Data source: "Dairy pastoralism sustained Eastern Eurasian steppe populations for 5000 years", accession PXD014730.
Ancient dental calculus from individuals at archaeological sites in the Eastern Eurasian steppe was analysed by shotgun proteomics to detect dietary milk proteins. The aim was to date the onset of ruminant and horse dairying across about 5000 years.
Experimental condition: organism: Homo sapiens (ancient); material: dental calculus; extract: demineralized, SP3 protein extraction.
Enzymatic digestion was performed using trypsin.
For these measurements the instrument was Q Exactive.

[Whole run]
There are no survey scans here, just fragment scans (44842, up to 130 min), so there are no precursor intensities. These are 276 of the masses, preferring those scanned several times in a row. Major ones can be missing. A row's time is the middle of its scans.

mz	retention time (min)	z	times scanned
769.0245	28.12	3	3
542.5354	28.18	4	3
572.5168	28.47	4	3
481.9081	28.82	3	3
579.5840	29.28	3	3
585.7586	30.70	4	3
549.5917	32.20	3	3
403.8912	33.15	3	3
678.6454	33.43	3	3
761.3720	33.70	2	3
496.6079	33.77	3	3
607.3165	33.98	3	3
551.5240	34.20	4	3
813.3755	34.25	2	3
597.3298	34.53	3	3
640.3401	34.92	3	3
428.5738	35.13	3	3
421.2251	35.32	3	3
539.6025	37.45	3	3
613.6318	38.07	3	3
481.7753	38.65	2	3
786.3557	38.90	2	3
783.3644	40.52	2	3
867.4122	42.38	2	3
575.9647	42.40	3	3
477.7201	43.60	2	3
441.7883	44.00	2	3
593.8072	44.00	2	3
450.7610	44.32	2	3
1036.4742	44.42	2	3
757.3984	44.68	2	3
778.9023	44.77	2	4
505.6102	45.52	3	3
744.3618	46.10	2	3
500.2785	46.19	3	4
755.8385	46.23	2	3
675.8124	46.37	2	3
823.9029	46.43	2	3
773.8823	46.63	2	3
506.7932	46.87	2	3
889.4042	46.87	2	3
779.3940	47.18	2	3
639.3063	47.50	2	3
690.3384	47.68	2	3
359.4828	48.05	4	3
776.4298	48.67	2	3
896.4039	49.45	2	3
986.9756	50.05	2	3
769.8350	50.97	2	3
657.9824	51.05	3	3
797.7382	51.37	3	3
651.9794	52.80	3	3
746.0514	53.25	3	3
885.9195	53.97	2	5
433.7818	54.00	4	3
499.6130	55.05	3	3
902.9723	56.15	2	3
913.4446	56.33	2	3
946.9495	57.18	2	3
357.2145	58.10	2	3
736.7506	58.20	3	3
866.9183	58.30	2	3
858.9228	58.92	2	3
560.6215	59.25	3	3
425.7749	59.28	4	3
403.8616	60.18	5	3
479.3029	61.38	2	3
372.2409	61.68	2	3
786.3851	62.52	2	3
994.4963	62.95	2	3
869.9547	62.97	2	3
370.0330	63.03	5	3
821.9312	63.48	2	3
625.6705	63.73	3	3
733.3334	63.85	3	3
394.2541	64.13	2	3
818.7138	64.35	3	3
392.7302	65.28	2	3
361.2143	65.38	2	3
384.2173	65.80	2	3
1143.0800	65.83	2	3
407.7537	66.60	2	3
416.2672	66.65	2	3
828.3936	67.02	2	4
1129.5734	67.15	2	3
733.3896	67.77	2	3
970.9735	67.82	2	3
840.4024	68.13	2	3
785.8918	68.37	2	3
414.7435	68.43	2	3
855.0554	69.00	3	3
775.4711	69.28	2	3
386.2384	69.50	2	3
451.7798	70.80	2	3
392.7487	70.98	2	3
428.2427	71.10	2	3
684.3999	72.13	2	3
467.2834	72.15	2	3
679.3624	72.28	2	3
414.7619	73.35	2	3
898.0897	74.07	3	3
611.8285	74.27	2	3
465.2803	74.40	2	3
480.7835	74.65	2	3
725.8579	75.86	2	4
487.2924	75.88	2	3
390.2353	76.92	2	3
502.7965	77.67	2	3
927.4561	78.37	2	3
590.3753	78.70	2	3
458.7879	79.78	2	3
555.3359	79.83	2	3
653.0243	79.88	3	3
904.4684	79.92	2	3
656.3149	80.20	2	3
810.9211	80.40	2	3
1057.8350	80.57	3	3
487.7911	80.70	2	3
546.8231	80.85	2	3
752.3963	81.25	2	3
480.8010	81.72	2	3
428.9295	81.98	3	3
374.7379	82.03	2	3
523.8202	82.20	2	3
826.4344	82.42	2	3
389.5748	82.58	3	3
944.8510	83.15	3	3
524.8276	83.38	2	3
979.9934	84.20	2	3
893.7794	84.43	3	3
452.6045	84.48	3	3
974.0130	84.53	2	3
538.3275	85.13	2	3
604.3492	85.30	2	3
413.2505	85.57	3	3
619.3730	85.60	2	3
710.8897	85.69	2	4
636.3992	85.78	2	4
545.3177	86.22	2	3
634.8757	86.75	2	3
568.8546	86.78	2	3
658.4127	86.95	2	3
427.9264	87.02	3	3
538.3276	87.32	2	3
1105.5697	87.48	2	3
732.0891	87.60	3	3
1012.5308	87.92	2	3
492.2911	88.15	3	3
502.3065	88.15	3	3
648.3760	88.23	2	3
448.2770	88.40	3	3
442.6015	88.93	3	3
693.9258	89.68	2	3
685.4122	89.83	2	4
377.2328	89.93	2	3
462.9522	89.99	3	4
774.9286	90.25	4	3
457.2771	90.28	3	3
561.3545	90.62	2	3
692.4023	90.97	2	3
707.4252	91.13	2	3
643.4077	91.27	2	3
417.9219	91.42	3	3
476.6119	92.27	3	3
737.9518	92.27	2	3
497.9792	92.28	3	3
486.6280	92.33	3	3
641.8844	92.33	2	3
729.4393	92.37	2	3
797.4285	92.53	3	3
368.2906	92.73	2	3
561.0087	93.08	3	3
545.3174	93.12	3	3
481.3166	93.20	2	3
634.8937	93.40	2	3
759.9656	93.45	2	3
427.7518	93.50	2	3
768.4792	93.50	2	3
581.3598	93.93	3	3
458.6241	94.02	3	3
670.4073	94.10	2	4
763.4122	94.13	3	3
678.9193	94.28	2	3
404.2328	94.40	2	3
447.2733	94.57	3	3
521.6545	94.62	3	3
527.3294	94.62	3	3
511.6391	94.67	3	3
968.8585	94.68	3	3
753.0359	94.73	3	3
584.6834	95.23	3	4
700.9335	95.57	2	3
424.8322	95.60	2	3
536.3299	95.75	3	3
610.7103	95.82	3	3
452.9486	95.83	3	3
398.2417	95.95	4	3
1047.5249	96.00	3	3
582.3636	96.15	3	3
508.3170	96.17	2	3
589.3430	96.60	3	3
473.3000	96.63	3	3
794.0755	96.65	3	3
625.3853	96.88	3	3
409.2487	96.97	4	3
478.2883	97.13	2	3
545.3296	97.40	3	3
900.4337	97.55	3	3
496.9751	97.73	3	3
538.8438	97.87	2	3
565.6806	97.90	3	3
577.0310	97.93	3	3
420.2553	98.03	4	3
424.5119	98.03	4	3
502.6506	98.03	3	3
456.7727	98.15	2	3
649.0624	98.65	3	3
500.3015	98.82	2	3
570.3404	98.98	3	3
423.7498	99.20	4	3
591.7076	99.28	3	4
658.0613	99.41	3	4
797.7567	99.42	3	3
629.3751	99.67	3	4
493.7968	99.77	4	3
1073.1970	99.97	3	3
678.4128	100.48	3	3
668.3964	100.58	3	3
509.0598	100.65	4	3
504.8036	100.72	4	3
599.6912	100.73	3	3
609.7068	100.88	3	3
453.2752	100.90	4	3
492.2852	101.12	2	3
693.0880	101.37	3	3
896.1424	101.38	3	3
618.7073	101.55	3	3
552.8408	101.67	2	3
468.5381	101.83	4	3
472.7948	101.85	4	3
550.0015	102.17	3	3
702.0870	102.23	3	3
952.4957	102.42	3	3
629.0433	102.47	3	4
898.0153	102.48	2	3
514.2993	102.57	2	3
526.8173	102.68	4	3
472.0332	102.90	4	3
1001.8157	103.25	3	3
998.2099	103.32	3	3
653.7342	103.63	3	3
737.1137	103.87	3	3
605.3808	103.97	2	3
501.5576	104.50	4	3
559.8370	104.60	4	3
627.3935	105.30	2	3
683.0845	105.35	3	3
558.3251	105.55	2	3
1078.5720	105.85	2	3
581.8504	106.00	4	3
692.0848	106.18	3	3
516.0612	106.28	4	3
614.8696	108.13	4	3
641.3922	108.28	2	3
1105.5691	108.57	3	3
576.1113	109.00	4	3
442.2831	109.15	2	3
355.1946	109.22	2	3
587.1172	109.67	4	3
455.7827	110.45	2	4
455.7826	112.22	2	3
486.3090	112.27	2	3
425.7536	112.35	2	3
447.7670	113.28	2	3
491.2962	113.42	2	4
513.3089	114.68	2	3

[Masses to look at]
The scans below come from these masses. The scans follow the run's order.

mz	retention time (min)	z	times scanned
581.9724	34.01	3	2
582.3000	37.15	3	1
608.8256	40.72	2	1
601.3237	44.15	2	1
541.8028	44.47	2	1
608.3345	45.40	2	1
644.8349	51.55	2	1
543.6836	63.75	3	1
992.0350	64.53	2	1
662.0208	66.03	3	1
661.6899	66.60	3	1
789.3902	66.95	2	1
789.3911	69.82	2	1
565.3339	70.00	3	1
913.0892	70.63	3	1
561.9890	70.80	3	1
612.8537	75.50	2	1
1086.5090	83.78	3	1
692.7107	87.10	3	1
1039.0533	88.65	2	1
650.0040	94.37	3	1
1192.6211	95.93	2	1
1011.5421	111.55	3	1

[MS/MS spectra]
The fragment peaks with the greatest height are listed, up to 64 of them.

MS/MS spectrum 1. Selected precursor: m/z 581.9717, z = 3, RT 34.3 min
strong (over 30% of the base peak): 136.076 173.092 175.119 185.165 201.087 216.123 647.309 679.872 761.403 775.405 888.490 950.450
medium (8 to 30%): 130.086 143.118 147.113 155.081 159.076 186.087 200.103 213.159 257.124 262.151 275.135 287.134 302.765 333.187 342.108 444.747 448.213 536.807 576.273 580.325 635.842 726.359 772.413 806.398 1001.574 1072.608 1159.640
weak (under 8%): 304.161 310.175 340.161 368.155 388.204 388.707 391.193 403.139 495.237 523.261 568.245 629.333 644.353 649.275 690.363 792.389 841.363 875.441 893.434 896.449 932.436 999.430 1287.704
Ion assignments: 175.12 = y_1 +R | 262.15 = y_2 +S | 391.19 = y_3 +E | 448.21 = y_4 +G | 576.27 = y_5 +Q | 647.31 = y_6 +A | 775.41 = y_7 +K | 388.20 = y_7²⁺ | 888.49 = y_8 +L | 444.75 = y_8²⁺ | 1001.57 = y_9 +I | 1072.61 = y_10 +A | 536.81 = y_10²⁺ | 1159.64 = y_11 +S | 580.33 = y_11²⁺ | 1287.70 = y_12 +Q | 644.35 = y_12²⁺ | 679.87 = y_13²⁺ +A | 772.41 = y_15²⁺ +GQ | 201.09 = b_2 +AE | 635.84 = y_12-NH3²⁺ | 368.16 = b_4-H2O | 173.09 = a_2 | 159.08 = internal SA | 186.09 = internal GQ | 200.10 = internal QA | 257.12 = internal GQA | 287.13 = internal AQS | 388.71 = y_7²⁺+i
Likeliest peptide: AEGQAQSAILKAQGESR
Certainty: 99%
Not ruled out: n/a
Another precursor seems to contribute: VIGSGTSLDSAR/2 at m/z 581.81, with 213.16 = b_2 | 333.19 = y_3 | 806.40 = y_8 | 893.43 = y_9 | 950.45 = y_10

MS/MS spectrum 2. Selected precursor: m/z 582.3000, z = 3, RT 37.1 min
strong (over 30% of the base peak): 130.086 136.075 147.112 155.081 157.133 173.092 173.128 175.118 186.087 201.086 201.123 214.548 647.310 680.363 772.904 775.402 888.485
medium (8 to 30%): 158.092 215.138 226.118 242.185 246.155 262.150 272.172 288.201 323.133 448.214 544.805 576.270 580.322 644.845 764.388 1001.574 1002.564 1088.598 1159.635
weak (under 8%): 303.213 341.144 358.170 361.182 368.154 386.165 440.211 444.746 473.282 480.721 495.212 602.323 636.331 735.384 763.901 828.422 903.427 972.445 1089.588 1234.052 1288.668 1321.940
Compared with scan 1, the neutral mass is about 0.98 Da heavier. Recurring here: scan 1's y_5, y_6, y_7, y_8, y_8²⁺, y_9, y_11 and y_11²⁺. Moved by the same mass, divided by the ion's charge: that scan's y_12 to 1288.67, y_12²⁺ to 644.85, y_13²⁺ to 680.36, y_15²⁺ to 772.90.
Ion assignments: 175.12 = y_1 +R | 262.15 = y_2 +S | 448.21 = y_4 +GE | 576.27 = y_5 +Q | 647.31 = y_6 +A | 775.40 = y_7 +K | 888.49 = y_8 +L | 444.75 = y_8²⁺ | 1001.57 = y_9 +I | 1159.64 = y_11 +SA | 580.32 = y_11²⁺ | 1288.67 = y_12 +Q[Deamidated] | 644.85 = y_12²⁺ | 680.36 = y_13²⁺ +A | 772.90 = y_15²⁺ +GQ | 201.09 = b_2 +AE | 386.17 = b_4 +GQ | 158.09 = y_1-NH3 | 636.33 = y_12-NH3²⁺ | 735.38 = y_14-H2O²⁺ | 763.90 = y_15-H2O²⁺ | 764.39 = y_15-NH3²⁺ | 828.42 = y_16-H2O²⁺ | 368.15 = b_4-H2O | 173.09 = a_2 | 358.17 = a_4 | 186.09 = internal GQ | 242.19 = internal LK
Likeliest peptide: AEGQAQ[Deamidated]SAILKAQGESR
Certainty: 95%
Not ruled out: n/a

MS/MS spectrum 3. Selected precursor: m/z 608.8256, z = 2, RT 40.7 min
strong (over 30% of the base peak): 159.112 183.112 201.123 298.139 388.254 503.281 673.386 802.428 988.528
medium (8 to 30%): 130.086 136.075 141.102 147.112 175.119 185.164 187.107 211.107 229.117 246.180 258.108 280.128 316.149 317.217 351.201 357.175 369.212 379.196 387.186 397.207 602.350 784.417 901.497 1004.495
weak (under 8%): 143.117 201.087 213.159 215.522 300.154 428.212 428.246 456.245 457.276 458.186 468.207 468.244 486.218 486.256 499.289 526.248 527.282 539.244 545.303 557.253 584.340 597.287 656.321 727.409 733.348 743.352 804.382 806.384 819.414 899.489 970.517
Ion assignments: 147.11 = y_1 +K | 246.18 = y_2 +V | 317.22 = y_3 +A | 388.25 = y_4 +A | 503.28 = y_5 +N[Deamidated] | 602.35 = y_6 +V | 673.39 = y_7 +A | 802.43 = y_8 +E | 901.50 = y_9 +V | 988.53 = y_10 +S | 229.12 = b_2 +EV | 316.15 = b_3 +S | 130.09 = y_1-NH3 | 486.26 = y_5-NH3 | 784.42 = y_8-H2O | 970.52 = y_10-H2O | 211.11 = b_2-H2O | 298.14 = b_3-H2O | 397.21 = b_4-H2O | 526.25 = b_5-H2O | 597.29 = b_6-H2O | 201.12 = a_2 | 159.11 = internal VS-CO | 187.11 = internal VS | 201.09 = internal EA | 258.11 = internal N[Deamidated]AA | 300.15 = internal VEA | 357.18 = internal AVN[Deamidated]A | 387.19 = internal SVEA
Likeliest peptide: EVSVEAVN[Deamidated]AAVK
Certainty: 99%
Not ruled out: n/a

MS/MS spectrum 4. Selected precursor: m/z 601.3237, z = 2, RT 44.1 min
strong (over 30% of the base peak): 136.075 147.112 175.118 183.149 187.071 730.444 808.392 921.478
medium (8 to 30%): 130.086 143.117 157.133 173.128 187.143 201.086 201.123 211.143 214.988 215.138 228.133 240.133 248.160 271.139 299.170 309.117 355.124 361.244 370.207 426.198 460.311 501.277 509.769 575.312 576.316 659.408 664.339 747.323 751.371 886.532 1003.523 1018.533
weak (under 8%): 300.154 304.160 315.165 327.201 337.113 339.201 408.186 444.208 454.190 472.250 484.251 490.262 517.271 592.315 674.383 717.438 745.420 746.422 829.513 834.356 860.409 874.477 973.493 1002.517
Ion assignments: 147.11 = y_1 +K | 248.16 = y_2 +T | 361.24 = y_3 +L | 460.31 = y_4 +V | 659.41 = y_6 +AQ | 730.44 = y_7 +A | 829.51 = y_8 +V | 886.53 = y_9 +G | 187.07 = b_2 +EG | 130.09 = y_1-NH3 | 355.12 = b_4-H2O | 454.19 = b_5-H2O | 592.32 = precursor-H2O²⁺ | 228.13 = internal GVA | 271.14 = internal AAQ | 299.17 = internal AQV | 370.21 = internal VAAQ
Likeliest peptide: EGEGVAAQVLTK
Certainty: 99%
Not ruled out: n/a

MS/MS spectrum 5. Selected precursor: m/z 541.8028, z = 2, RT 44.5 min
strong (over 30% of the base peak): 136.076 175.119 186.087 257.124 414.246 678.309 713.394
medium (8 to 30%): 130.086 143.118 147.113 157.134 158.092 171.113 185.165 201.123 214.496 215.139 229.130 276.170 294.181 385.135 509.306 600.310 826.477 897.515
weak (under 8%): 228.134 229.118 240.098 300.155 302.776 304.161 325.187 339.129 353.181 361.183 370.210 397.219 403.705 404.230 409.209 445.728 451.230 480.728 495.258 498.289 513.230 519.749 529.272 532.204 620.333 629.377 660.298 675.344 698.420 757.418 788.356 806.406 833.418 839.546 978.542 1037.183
Ion assignments: 175.12 = y_1 +R | 414.25 = y_4 +PAA | 529.27 = y_5 +D | 600.31 = y_6 +A | 713.39 = y_7 +L | 826.48 = y_8 +L | 897.52 = y_9 +A | 186.09 = b_2 +NA | 257.12 = b_3 +A | 370.21 = b_4 +L | 397.22 = y_4-NH3 | 240.10 = b_3-NH3 | 353.18 = b_4-NH3 | 158.09 = a_2 | 229.13 = a_3 | 300.16 = internal LAD
Likeliest peptide: NAALLADPAAR
Certainty: 99%
Not ruled out: n/a

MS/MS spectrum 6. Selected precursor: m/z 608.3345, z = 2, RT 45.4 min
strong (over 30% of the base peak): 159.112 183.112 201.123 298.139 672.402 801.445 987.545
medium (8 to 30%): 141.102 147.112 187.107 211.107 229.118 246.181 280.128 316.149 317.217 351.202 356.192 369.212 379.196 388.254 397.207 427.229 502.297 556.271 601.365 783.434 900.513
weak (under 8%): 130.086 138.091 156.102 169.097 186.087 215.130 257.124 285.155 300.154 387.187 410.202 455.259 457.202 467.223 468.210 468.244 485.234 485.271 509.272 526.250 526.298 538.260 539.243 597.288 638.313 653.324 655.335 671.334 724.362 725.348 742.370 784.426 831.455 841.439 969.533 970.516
Against scan 3, the neutral mass is about 0.98 Da lighter. The peaks in common include that scan's b_2, b_3, y_1, y_2, y_3 and y_4. Moved by the same mass: scan 3's y_5 to 502.30, y_6 to 601.37, y_7 to 672.40, y_8 to 801.45, y_9 to 900.51.
Ion assignments: 147.11 = y_1 +K | 246.18 = y_2 +V | 317.22 = y_3 +A | 388.25 = y_4 +A | 502.30 = y_5 +N | 601.37 = y_6 +V | 672.40 = y_7 +A | 801.45 = y_8 +E | 900.51 = y_9 +V | 987.55 = y_10 +S | 229.12 = b_2 +EV | 316.15 = b_3 +S | 130.09 = y_1-NH3 | 485.27 = y_5-NH3 | 783.43 = y_8-H2O | 969.53 = y_10-H2O | 970.52 = y_10-NH3 | 211.11 = b_2-H2O | 298.14 = b_3-H2O | 397.21 = b_4-H2O | 526.25 = b_5-H2O | 597.29 = b_6-H2O | 201.12 = a_2 | 159.11 = internal VS-CO | 169.10 = internal VS-H2O | 186.09 = internal NA | 187.11 = internal VS | 257.12 = internal NAA | 285.16 = internal AVN | 300.15 = internal VEA | 356.19 = internal AVNA | 387.19 = internal SVEA
Likeliest peptide: EVSVEAVNAAVK
Certainty: 99%
Not ruled out: n/a

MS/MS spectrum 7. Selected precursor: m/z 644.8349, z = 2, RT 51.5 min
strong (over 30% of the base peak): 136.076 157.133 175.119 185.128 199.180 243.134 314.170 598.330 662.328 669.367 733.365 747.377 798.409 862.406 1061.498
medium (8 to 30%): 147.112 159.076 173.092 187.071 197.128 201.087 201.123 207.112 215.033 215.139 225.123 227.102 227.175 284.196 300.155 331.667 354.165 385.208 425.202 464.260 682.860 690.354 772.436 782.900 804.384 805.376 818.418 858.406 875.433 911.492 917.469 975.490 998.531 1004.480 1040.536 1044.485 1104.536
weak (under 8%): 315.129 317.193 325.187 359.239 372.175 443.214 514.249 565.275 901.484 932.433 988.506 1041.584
Ion assignments: 175.12 = y_1 +R | 565.28 = y_5 | 662.33 = y_6 +P | 331.67 = y_6²⁺ | 733.37 = y_7 +A | 862.41 = y_8 +Q[Deamidated] | 975.49 = y_9 +L | 1104.54 = y_10 +E | 185.13 = b_2 +AL | 314.17 = b_3 +E | 598.33 = y_6-CH4SO | 669.37 = y_7-CH4SO | 798.41 = y_8-CH4SO | 911.49 = y_9-CH4SO | 1040.54 = y_10-CH4SO | 157.13 = a_2 | 325.19 = internal APGV | 354.17 = internal ELQ[Deamidated]-H2O | 372.18 = internal ELQ[Deamidated] | 443.21 = internal ELQ[Deamidated]A
Likeliest peptide: ALELQ[Deamidated]APGVM[Oxidation]SR
Certainty: 85%
Not ruled out: ALELQ[Deamidated]AP[Oxidation]GVMSR (10%)
The doubt is over which residue is modified.

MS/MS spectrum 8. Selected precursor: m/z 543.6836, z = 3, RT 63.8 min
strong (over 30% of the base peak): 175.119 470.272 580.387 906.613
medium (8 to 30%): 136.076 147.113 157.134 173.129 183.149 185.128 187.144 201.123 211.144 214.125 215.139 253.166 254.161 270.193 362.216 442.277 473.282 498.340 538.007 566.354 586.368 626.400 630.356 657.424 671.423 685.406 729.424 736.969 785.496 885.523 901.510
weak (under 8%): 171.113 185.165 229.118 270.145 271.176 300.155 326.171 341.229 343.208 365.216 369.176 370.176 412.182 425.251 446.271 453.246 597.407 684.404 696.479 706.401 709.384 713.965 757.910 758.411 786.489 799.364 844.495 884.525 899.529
Ion assignments: 175.12 = y_1 +R | 498.34 = y_4 +PIL | 597.41 = y_5 +V | 696.48 = y_6 +V | 906.61 = y_8 +PL | 580.39 = y_10²⁺ +PR | 736.97 = y_13²⁺ +LAE | 270.19 = b_2 +RL | 341.23 = b_3 +A | 470.27 = b_4 +E | 362.22 = b_6²⁺ +PR | 566.35 = b_10²⁺ | 671.42 = b_12²⁺ +PI | 271.18 = y_2-NH3 | 253.17 = b_2-NH3 | 453.25 = b_4-NH3 | 706.40 = b_6-NH3 | 442.28 = a_4 | 538.01 = precursor-NH3³⁺ | 157.13 = internal LA-CO | 183.15 = internal PL-CO | 185.13 = internal LA | 211.14 = internal PL | 254.16 = internal PR
Likeliest peptide: RLAEPRPLVVPILR
Certainty: 99%
Not ruled out: n/a

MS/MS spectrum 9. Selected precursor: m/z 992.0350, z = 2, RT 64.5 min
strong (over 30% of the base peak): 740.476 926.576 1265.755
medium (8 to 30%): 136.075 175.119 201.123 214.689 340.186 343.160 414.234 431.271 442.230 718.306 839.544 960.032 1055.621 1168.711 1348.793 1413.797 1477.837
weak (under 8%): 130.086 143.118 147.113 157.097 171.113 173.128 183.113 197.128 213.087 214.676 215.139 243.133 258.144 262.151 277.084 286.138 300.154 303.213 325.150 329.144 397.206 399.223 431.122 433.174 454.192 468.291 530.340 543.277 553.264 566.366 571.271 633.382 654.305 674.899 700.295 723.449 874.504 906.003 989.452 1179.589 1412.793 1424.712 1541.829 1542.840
Ion assignments: 175.12 = y_1 +R | 303.21 = y_2 +K | 431.27 = y_3 +Q | 530.34 = y_4 +V | 740.48 = y_6 +PL | 839.54 = y_7 +V | 926.58 = y_8 +S | 1055.62 = y_9 +E | 1168.71 = y_10 +L | 1265.76 = y_11 +P | 633.38 = y_11²⁺ | 1412.79 = y_12 +M[Oxidation] | 1541.83 = y_13 +E | 906.00 = y_16²⁺ +LGV | 286.14 = b_3 +GDL | 343.16 = b_4 +G | 442.23 = b_5 +V | 571.27 = b_6 +E | 718.31 = b_7 +M[Oxidation] | 723.45 = y_6-NH3 | 1348.79 = y_12-CH4SO | 1477.84 = y_13-CH4SO | 325.15 = b_4-H2O | 553.26 = b_6-H2O | 654.31 = b_7-CH4SO | 700.30 = b_7-H2O | 1179.59 = b_12-CH4SO | 258.14 = a_3 | 414.23 = a_5 | 543.28 = a_6 | 960.03 = precursor-CH4SO²⁺ | 143.12 = internal LG-CO | 157.10 = internal GV | 171.11 = internal LG | 197.13 = internal VP | 215.14 = internal LE-CO | 243.13 = internal LE | 277.08 = internal EM[Oxidation] | 340.19 = internal PLE | 399.22 = internal LGVE | 433.17 = internal GVEM[Oxidation] | 566.37 = internal PLVQK | 1413.80 = y_12+i | 1542.84 = y_13+i
Likeliest peptide: GDLGVEM[Oxidation]PLESVPLVQKR
Certainty: 99%
Not ruled out: n/a

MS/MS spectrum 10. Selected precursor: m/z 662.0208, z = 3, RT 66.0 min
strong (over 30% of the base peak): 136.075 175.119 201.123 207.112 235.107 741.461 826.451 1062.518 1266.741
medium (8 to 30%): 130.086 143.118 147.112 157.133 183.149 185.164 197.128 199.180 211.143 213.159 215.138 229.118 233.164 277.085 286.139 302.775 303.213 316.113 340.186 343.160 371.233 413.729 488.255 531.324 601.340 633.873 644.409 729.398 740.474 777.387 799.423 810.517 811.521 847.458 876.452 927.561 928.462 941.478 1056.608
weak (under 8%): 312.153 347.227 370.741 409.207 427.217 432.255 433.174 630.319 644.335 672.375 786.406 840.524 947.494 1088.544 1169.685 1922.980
Against scan 9, the neutral mass is about 0.99 Da heavier. Shared peaks include that scan's b_3, b_4, y_1 and y_2. Moved by the same mass: scan 9's y_3 to 432.26, y_4 to 531.32, y_6 to 741.46, y_7 to 840.52, y_8 to 927.56.
Ion assignments: 175.12 = y_1 +R | 303.21 = y_2 +K | 432.26 = y_3 +Q[Deamidated] | 531.32 = y_4 +V | 644.41 = y_5 +L | 741.46 = y_6 +P | 371.23 = y_6²⁺ | 840.52 = y_7 +V | 927.56 = y_8 +S | 1056.61 = y_9 +E | 1169.69 = y_10 +L | 1266.74 = y_11 +P | 633.87 = y_11²⁺ | 286.14 = b_3 +GDL | 343.16 = b_4 +G | 340.19 = internal PLE | 427.22 = internal PLES | 433.17 = internal GVEM[Oxidation]
Likeliest peptide: GDLGVEM[Oxidation]PLESVPLVQ[Deamidated]KR
Certainty: 99%
Not ruled out: n/a

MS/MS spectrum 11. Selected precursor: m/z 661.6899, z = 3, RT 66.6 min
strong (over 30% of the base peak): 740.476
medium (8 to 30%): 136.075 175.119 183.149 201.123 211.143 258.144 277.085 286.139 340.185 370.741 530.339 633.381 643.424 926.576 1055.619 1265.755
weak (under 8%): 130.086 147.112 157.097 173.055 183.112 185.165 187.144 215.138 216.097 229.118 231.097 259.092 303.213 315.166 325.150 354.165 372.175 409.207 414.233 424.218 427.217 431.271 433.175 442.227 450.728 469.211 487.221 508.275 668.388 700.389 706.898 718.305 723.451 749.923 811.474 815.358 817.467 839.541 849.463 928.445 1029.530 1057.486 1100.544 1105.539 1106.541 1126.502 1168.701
Same neutral mass as scan 9, in a different charge state, but 2 min later. Recurring here: scan 9's y_4, y_6, y_7, y_8, y_9, y_10, y_11 and y_11²⁺.
Ion assignments: 175.12 = y_1 +R | 303.21 = y_2 +K | 431.27 = y_3 +Q | 530.34 = y_4 +V | 643.42 = y_5 +L | 740.48 = y_6 +P | 370.74 = y_6²⁺ | 839.54 = y_7 +V | 926.58 = y_8 +S | 1055.62 = y_9 +E | 1168.70 = y_10 +L | 1265.76 = y_11 +P | 633.38 = y_11²⁺ | 706.90 = y_12²⁺ +M[Oxidation] | 849.46 = y_15²⁺ +GVE | 173.06 = b_2 +GD | 286.14 = b_3 +L | 442.23 = b_5 +GV | 718.31 = b_7 +EM[Oxidation] | 815.36 = b_8 +P | 928.45 = b_9 +L | 1057.49 = b_10 +E | 723.45 = y_6-NH3 | 817.47 = y_15-CH4SO²⁺ | 325.15 = b_4-H2O | 424.22 = b_5-H2O | 1126.50 = b_11-H2O | 258.14 = a_3 | 414.23 = a_5 | 157.10 = internal GV | 183.15 = internal PL-CO | 201.12 = internal DL-CO | 211.14 = internal PL | 229.12 = internal DL | 277.09 = internal EM[Oxidation] | 340.19 = internal PLE | 427.22 = internal PLES | 433.18 = internal GVEM[Oxidation] | 487.22 = internal EM[Oxidation]PL
Likeliest peptide: GDLGVEM[Oxidation]PLESVPLVQKR
Certainty: 99%
Not ruled out: n/a

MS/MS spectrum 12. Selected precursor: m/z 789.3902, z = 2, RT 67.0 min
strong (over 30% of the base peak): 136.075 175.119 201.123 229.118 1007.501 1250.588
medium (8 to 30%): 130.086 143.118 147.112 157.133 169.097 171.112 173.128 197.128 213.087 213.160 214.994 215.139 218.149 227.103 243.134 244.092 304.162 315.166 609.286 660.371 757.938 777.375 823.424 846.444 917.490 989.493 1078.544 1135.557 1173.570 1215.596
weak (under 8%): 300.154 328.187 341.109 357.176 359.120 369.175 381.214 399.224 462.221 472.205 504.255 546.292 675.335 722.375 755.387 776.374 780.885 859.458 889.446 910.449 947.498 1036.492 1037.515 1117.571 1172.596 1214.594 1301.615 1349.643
Ion assignments: 147.11 = y_1 +K | 218.15 = y_2 +A | 462.22 = y_4 +EN[Deamidated] | 609.29 = y_5 +F | 722.38 = y_6 +I | 823.42 = y_7 +T | 910.45 = y_8 +S | 1007.50 = y_9 +P | 504.26 = y_9²⁺ | 1078.54 = y_10 +A | 1135.56 = y_11 +G | 1250.59 = y_12 +D | 1349.64 = y_13 +V | 675.34 = y_13²⁺ | 229.12 = b_2 +DL | 328.19 = b_3 +V | 130.09 = y_1-NH3 | 315.17 = y_3-H2O | 989.49 = y_9-H2O | 201.12 = a_2 | 169.10 = internal AP | 197.13 = internal TI-H2O | 213.16 = internal LV | 215.14 = internal TI | 244.09 = internal DGA | 357.18 = internal APST | 399.22 = internal PSTI | 546.29 = internal PSTIF
Likeliest peptide: DLVDGAPSTIFEN[Deamidated]AK
Certainty: 95%
Not ruled out: n/a

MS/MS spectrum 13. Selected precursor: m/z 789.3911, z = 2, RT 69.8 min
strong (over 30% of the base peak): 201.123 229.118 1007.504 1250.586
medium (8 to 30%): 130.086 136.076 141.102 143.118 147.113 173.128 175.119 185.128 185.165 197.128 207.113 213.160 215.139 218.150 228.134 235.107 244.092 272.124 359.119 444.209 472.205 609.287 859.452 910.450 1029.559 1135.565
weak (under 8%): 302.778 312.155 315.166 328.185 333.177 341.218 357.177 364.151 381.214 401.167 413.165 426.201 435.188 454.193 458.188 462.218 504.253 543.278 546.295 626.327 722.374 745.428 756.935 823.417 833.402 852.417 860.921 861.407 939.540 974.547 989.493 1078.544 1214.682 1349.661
The same precursor as scan 12, but 3 min later. Recurring here: that scan's y_7, y_8, y_9, y_9²⁺, y_10, y_11, y_12 and y_13.
Ion assignments: 147.11 = y_1 +K | 218.15 = y_2 +A | 333.18 = y_3 +N[Deamidated] | 462.22 = y_4 +E | 609.29 = y_5 +F | 722.37 = y_6 +I | 823.42 = y_7 +T | 910.45 = y_8 +S | 1007.50 = y_9 +P | 504.25 = y_9²⁺ | 1078.54 = y_10 +A | 1135.57 = y_11 +G | 1250.59 = y_12 +D | 1349.66 = y_13 +V | 229.12 = b_2 +DL | 328.19 = b_3 +V | 130.09 = y_1-NH3 | 315.17 = y_3-H2O | 444.21 = y_4-H2O | 989.49 = y_9-H2O | 201.12 = a_2 | 185.17 = internal LV-CO | 197.13 = internal TI-H2O | 213.16 = internal LV | 215.14 = internal TI | 244.09 = internal DGA | 272.12 = internal VDG | 357.18 = internal APST | 546.30 = internal PSTIF
Likeliest peptide: DLVDGAPSTIFEN[Deamidated]AK
Certainty: 99%
Not ruled out: n/a

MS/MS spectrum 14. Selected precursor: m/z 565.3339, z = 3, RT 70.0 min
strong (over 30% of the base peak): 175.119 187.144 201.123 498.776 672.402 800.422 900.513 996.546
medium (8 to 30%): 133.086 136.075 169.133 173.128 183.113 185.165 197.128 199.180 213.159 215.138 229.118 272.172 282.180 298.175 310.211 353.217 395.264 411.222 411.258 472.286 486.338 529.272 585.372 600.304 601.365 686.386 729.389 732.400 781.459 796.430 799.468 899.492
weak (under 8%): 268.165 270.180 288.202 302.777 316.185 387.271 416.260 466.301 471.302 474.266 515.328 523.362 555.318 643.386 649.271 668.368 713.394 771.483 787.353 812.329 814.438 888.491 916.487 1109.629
Ion assignments: 175.12 = y_1 +R | 272.17 = y_2 +P | 471.30 = y_4 +AK | 729.39 = y_6 +EE | 800.42 = y_7 +A | 899.49 = y_8 +V | 996.55 = y_9 +P | 498.78 = y_9²⁺ | 1109.63 = y_10 +I | 555.32 = y_10²⁺ | 270.18 = b_3 +GVL | 353.22 = b_4-H2O | 466.30 = b_5-H2O | 268.17 = internal PVA | 298.18 = internal TLT-H2O | 310.21 = internal IPV | 316.19 = internal TLT | 411.26 = internal TIPV
Likeliest peptide: GVLTLTIPVAEEAKPR
Certainty: 99%
Not ruled out: n/a

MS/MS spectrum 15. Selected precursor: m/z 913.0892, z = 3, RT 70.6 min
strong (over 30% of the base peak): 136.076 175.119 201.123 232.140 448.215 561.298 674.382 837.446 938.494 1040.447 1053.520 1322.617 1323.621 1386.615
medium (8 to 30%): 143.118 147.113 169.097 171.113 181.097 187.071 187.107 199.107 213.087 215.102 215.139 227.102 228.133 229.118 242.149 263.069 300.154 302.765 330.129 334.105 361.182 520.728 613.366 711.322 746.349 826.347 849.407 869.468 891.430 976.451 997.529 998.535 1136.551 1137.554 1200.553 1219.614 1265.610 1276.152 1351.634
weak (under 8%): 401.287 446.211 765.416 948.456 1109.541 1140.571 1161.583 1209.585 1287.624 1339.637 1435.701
Ion assignments: 175.12 = y_1 +R | 232.14 = y_2 +G | 361.18 = y_3 +E | 181.10 = y_3²⁺ | 448.22 = y_4 +S | 561.30 = y_5 +I | 674.38 = y_6 +L | 837.45 = y_7 +Y | 938.49 = y_8 +T | 1053.52 = y_9 +D | 1200.55 = y_10 +M[Oxidation] | 1386.62 = y_12 +GE | 849.41 = y_15²⁺ +PTL | 215.10 = b_2 +VD | 330.13 = b_3 +D | 746.35 = b_6 +PYR | 1040.45 = b_8 +FM[Oxidation] | 520.73 = b_8²⁺ | 1351.63 = b_11 +PTL | 1136.55 = y_10-CH4SO | 1322.62 = y_12-CH4SO | 1435.70 = y_13-CH4SO | 976.45 = b_8-CH4SO | 187.11 = a_2 | 143.12 = internal LG-CO | 171.11 = internal LG | 187.07 = internal GE | 199.11 = internal PT | 201.12 = internal IS | 213.09 = internal DP | 215.14 = internal TL | 263.07 = internal M[Oxidation]D | 300.15 = internal LGE | 334.11 = internal GEM[Oxidation] | 136.08 = immonium Y | 1137.55 = y_10-CH4SO+i | 1323.62 = y_12-CH4SO+i
Likeliest peptide: VDDPYRFM[Oxidation]PTLGEM[Oxidation]DTYLISEGR
Certainty: 99%
Not ruled out: n/a

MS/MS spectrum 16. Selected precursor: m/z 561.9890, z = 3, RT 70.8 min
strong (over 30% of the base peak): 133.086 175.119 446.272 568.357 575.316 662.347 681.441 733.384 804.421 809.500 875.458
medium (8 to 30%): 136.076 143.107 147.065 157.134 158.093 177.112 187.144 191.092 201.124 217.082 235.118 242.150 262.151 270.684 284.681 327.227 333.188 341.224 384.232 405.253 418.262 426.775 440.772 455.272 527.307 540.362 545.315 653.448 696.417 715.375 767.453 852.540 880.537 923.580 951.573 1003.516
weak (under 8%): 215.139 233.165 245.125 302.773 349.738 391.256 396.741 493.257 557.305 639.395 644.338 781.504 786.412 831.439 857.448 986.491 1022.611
Ion assignments: 175.12 = y_1 +R | 262.15 = y_2 +S | 333.19 = y_3 +A | 446.27 = y_4 +L | 575.32 = y_5 +E | 662.35 = y_6 +S | 733.38 = y_7 +A | 804.42 = y_8 +A | 875.46 = y_9 +A | 1003.52 = y_10 +Q | 384.23 = b_3 +IRN | 455.27 = b_4 +A | 568.36 = b_5 +L | 284.68 = b_5²⁺ | 681.44 = b_6 +L | 341.22 = b_6²⁺ | 809.50 = b_7 +Q | 405.25 = b_7²⁺ | 880.54 = b_8 +A | 440.77 = b_8²⁺ | 951.57 = b_9 +A | 1022.61 = b_10 +A | 158.09 = y_1-NH3 | 245.13 = y_2-NH3 | 557.31 = y_5-H2O | 644.34 = y_6-H2O | 715.38 = y_7-H2O | 786.41 = y_8-H2O | 857.45 = y_9-H2O | 986.49 = y_10-NH3 | 493.26 = y_10-H2O²⁺ | 396.74 = b_7-NH3²⁺ | 540.36 = a_5 | 653.45 = a_6 | 781.50 = a_7 | 852.54 = a_8 | 923.58 = a_9 | 217.08 = internal SE | 242.15 = internal LQ
Likeliest peptide: IRNALLQAAASELASR
Certainty: 99%
Not ruled out: n/a

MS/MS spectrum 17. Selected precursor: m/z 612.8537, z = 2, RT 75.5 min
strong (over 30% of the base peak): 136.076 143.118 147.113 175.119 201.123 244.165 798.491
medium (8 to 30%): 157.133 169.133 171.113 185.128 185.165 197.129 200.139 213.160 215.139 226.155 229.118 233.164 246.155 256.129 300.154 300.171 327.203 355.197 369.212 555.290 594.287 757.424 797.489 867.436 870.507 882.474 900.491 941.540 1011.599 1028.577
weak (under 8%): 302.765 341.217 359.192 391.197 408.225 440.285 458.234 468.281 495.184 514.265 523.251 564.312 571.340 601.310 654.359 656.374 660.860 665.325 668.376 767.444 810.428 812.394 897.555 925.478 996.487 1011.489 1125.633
Ion assignments: 147.11 = y_1 +K | 244.17 = y_2 +P | 359.19 = y_3 +D | 571.34 = y_5 +IV | 757.42 = y_6 +W | 870.51 = y_7 +L | 941.54 = y_8 +A | 1028.58 = y_9 +S | 1125.63 = y_10 +P | 197.13 = b_2 +VP | 355.20 = b_4 +SA | 468.28 = b_5 +L | 654.36 = b_6 +W | 767.44 = b_7 +I | 226.16 = y_2-H2O | 169.13 = a_2 | 327.20 = a_4 | 440.29 = a_5 | 256.13 = internal PSA | 369.21 = internal PSAL | 514.27 = internal WIVD | 555.29 = internal PSALW | 668.38 = internal PSALWI
Likeliest peptide: VPSALWIVDPK
Certainty: 99%
Not ruled out: n/a

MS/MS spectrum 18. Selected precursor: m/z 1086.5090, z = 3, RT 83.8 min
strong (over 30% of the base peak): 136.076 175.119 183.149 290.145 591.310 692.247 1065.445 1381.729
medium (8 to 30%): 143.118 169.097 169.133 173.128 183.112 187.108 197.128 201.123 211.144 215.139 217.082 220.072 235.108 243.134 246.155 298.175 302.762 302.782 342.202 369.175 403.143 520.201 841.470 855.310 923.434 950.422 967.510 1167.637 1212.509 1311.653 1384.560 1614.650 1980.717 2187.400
Ion assignments: 175.12 = y_1 +R | 290.15 = y_2 +D | 520.20 = y_4 +DD | 692.25 = y_6 +GN[Deamidated] | 855.31 = y_7 +Y | 1065.45 = y_9 +PI | 1212.51 = y_10 +F | 1384.56 = y_12 +GD | 1614.65 = y_14 +TE | 201.12 = b_2 +VT | 298.18 = b_3 +P | 1167.64 = b_11 | 1381.73 = b_13 +VD | 183.11 = b_2-H2O | 173.13 = a_2 | 169.13 = internal PV-CO | 183.15 = internal PI-CO | 197.13 = internal PV | 211.14 = internal PI | 403.14 = internal DETG | 136.08 = immonium Y
Likeliest peptide: VTPVRDETGLVVDYVTEGDFPIYGN[Deamidated]DDDR
Certainty: 90%
Not ruled out: n/a

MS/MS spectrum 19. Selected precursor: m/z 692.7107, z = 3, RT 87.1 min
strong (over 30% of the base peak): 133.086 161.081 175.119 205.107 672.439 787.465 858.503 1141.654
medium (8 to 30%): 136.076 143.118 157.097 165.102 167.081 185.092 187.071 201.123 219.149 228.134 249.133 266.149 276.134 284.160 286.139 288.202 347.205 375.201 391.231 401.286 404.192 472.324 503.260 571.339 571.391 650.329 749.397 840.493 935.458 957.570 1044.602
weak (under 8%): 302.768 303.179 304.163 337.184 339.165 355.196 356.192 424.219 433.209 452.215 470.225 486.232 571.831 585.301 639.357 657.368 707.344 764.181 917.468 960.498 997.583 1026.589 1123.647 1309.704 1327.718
Ion assignments: 175.12 = y_1 +R | 288.20 = y_2 +L | 401.29 = y_3 +I | 472.32 = y_4 +A | 571.39 = y_5 +V | 672.44 = y_6 +T | 787.47 = y_7 +D | 858.50 = y_8 +A | 957.57 = y_9 +V | 1044.60 = y_10 +S | 1141.65 = y_11 +P | 1327.72 = y_13 +GE | 276.13 = b_2 +FQ | 404.19 = b_3 +Q | 503.26 = b_4 +V | 650.33 = b_5 +F | 749.40 = b_6 +V | 935.46 = b_8 +GE | 840.49 = y_8-H2O | 1026.59 = y_10-H2O | 1123.65 = y_11-H2O | 1309.70 = y_13-H2O | 486.23 = b_4-NH3 | 157.10 = internal VG | 167.08 = internal PS-H2O | 185.09 = internal PS | 187.07 = internal GE | 201.12 = internal TV | 228.13 = internal QV | 266.15 = internal PSV-H2O | 284.16 = internal PSV | 286.14 = internal VGE | 304.16 = internal FVG | 355.20 = internal PSVA | 356.19 = internal QQV | 375.20 = internal QVF | 433.21 = internal FVGE | 470.23 = internal PSVAD
Likeliest peptide: FQQVFVGEPSVADTVAILR
Certainty: 99%
Not ruled out: n/a

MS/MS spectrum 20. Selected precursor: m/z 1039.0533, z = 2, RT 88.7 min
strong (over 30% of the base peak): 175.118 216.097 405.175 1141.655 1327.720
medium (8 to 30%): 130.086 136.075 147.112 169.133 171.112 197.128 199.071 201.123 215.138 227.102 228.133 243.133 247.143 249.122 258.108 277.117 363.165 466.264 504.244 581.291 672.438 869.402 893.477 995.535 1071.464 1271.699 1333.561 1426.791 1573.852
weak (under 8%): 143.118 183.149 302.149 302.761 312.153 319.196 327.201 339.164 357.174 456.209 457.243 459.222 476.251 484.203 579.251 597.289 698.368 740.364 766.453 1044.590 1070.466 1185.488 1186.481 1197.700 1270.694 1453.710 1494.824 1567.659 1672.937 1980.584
Compared with scan 19, this peptide measures about 0.98 Da heavier. Recurring here: scan 19's y_1, y_6, y_10, y_11 and y_13. Moved by the same mass: that scan's b_2 to 277.12, b_3 to 405.18, b_4 to 504.24.
Ion assignments: 175.12 = y_1 +R | 672.44 = y_6 | 1044.59 = y_10 | 1141.66 = y_11 +P | 1270.69 = y_12 +E | 1327.72 = y_13 +G | 1426.79 = y_14 +V | 1573.85 = y_15 +F | 1672.94 = y_16 +V | 277.12 = b_2 +FQ[Deamidated] | 405.18 = b_3 +Q | 504.24 = b_4 +V | 249.12 = a_2 | 476.25 = a_4 | 143.12 = internal VA-CO | 171.11 = internal VA | 201.12 = internal TV | 227.10 = internal EP | 228.13 = internal QV | 247.14 = internal VF | 258.11 = internal Q[Deamidated]Q | 357.17 = internal Q[Deamidated]QV
Likeliest peptide: FQ[Deamidated]QVFVGEPSVADTVAILR
Certainty: 98%
Not ruled out: n/a

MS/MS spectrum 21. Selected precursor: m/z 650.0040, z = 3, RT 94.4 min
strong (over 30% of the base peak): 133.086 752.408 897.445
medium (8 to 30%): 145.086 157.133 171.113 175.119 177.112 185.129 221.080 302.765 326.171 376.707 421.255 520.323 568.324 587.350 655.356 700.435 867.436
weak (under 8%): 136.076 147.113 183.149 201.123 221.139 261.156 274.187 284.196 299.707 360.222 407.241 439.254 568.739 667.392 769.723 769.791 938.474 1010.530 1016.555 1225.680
Ion assignments: 175.12 = y_1 +R | 274.19 = y_2 +V | 421.26 = y_3 +F | 568.32 = y_4 +F | 655.36 = y_5 +S | 752.41 = y_6 +P | 376.71 = y_6²⁺ | 867.44 = y_7 +D | 938.47 = y_8 +A | 407.24 = b_4 | 520.32 = b_5 +L | 667.39 = b_6 +F | 897.45 = b_8 +DD | 1010.53 = b_9 +L | 157.13 = internal LA-CO | 171.11 = internal GL | 185.13 = internal LA
Likeliest peptide: VGLHLFDDLADPSFFVR
Certainty: 99%
Not ruled out: n/a

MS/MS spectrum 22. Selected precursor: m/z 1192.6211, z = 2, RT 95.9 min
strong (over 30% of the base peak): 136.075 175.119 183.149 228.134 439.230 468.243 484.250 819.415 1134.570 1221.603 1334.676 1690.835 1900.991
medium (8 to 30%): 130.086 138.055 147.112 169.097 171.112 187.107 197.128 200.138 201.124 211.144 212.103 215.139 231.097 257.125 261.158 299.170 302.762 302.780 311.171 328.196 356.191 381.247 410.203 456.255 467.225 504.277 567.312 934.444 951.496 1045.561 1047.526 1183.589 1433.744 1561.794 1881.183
Ion assignments: none made
Likeliest peptide: no confident match

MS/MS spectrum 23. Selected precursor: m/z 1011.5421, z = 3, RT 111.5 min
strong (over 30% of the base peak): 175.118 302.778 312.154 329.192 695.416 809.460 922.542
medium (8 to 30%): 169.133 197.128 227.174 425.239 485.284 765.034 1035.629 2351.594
Ion assignments: 175.12 = y_1 +R | 329.19 = y_3 +PG | 485.28 = y_5 +GV | 695.42 = y_7 +PL | 809.46 = y_8 +N | 922.54 = y_9 +L | 1035.63 = y_10 +I | 227.17 = b_2 +IL | 169.13 = internal PV-CO | 197.13 = internal PV | 312.15 = internal PVD | 425.24 = internal PVDI
Likeliest peptide: ILPVEDM[Oxidation]PFLEDGTPVDIILNPLGVPGR
Certainty: 90%
Not ruled out: n/a

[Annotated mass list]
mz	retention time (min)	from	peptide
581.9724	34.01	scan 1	AEGQAQSAILKAQGESR
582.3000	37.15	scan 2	AEGQAQ[Deamidated]SAILKAQGESR
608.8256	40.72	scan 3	EVSVEAVN[Deamidated]AAVK
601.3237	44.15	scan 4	EGEGVAAQVLTK
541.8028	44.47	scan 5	NAALLADPAAR
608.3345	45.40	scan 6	EVSVEAVNAAVK
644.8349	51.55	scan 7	ALELQ[Deamidated]APGVM[Oxidation]SR (site uncertain)
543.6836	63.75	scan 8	RLAEPRPLVVPILR
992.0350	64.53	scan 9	GDLGVEM[Oxidation]PLESVPLVQKR
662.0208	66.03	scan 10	GDLGVEM[Oxidation]PLESVPLVQ[Deamidated]KR
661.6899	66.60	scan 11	GDLGVEM[Oxidation]PLESVPLVQKR
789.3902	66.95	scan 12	DLVDGAPSTIFEN[Deamidated]AK
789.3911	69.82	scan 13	DLVDGAPSTIFEN[Deamidated]AK
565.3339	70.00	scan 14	GVLTLTIPVAEEAKPR
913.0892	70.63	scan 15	VDDPYRFM[Oxidation]PTLGEM[Oxidation]DTYLISEGR
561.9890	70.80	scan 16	IRNALLQAAASELASR
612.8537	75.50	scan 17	VPSALWIVDPK
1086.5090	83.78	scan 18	VTPVRDETGLVVDYVTEGDFPIYGN[Deamidated]DDDR
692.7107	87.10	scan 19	FQQVFVGEPSVADTVAILR
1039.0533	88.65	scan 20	FQ[Deamidated]QVFVGEPSVADTVAILR
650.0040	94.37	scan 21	VGLHLFDDLADPSFFVR
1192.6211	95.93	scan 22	unassigned
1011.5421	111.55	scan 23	ILPVEDM[Oxidation]PFLEDGTPVDIILNPLGVPGR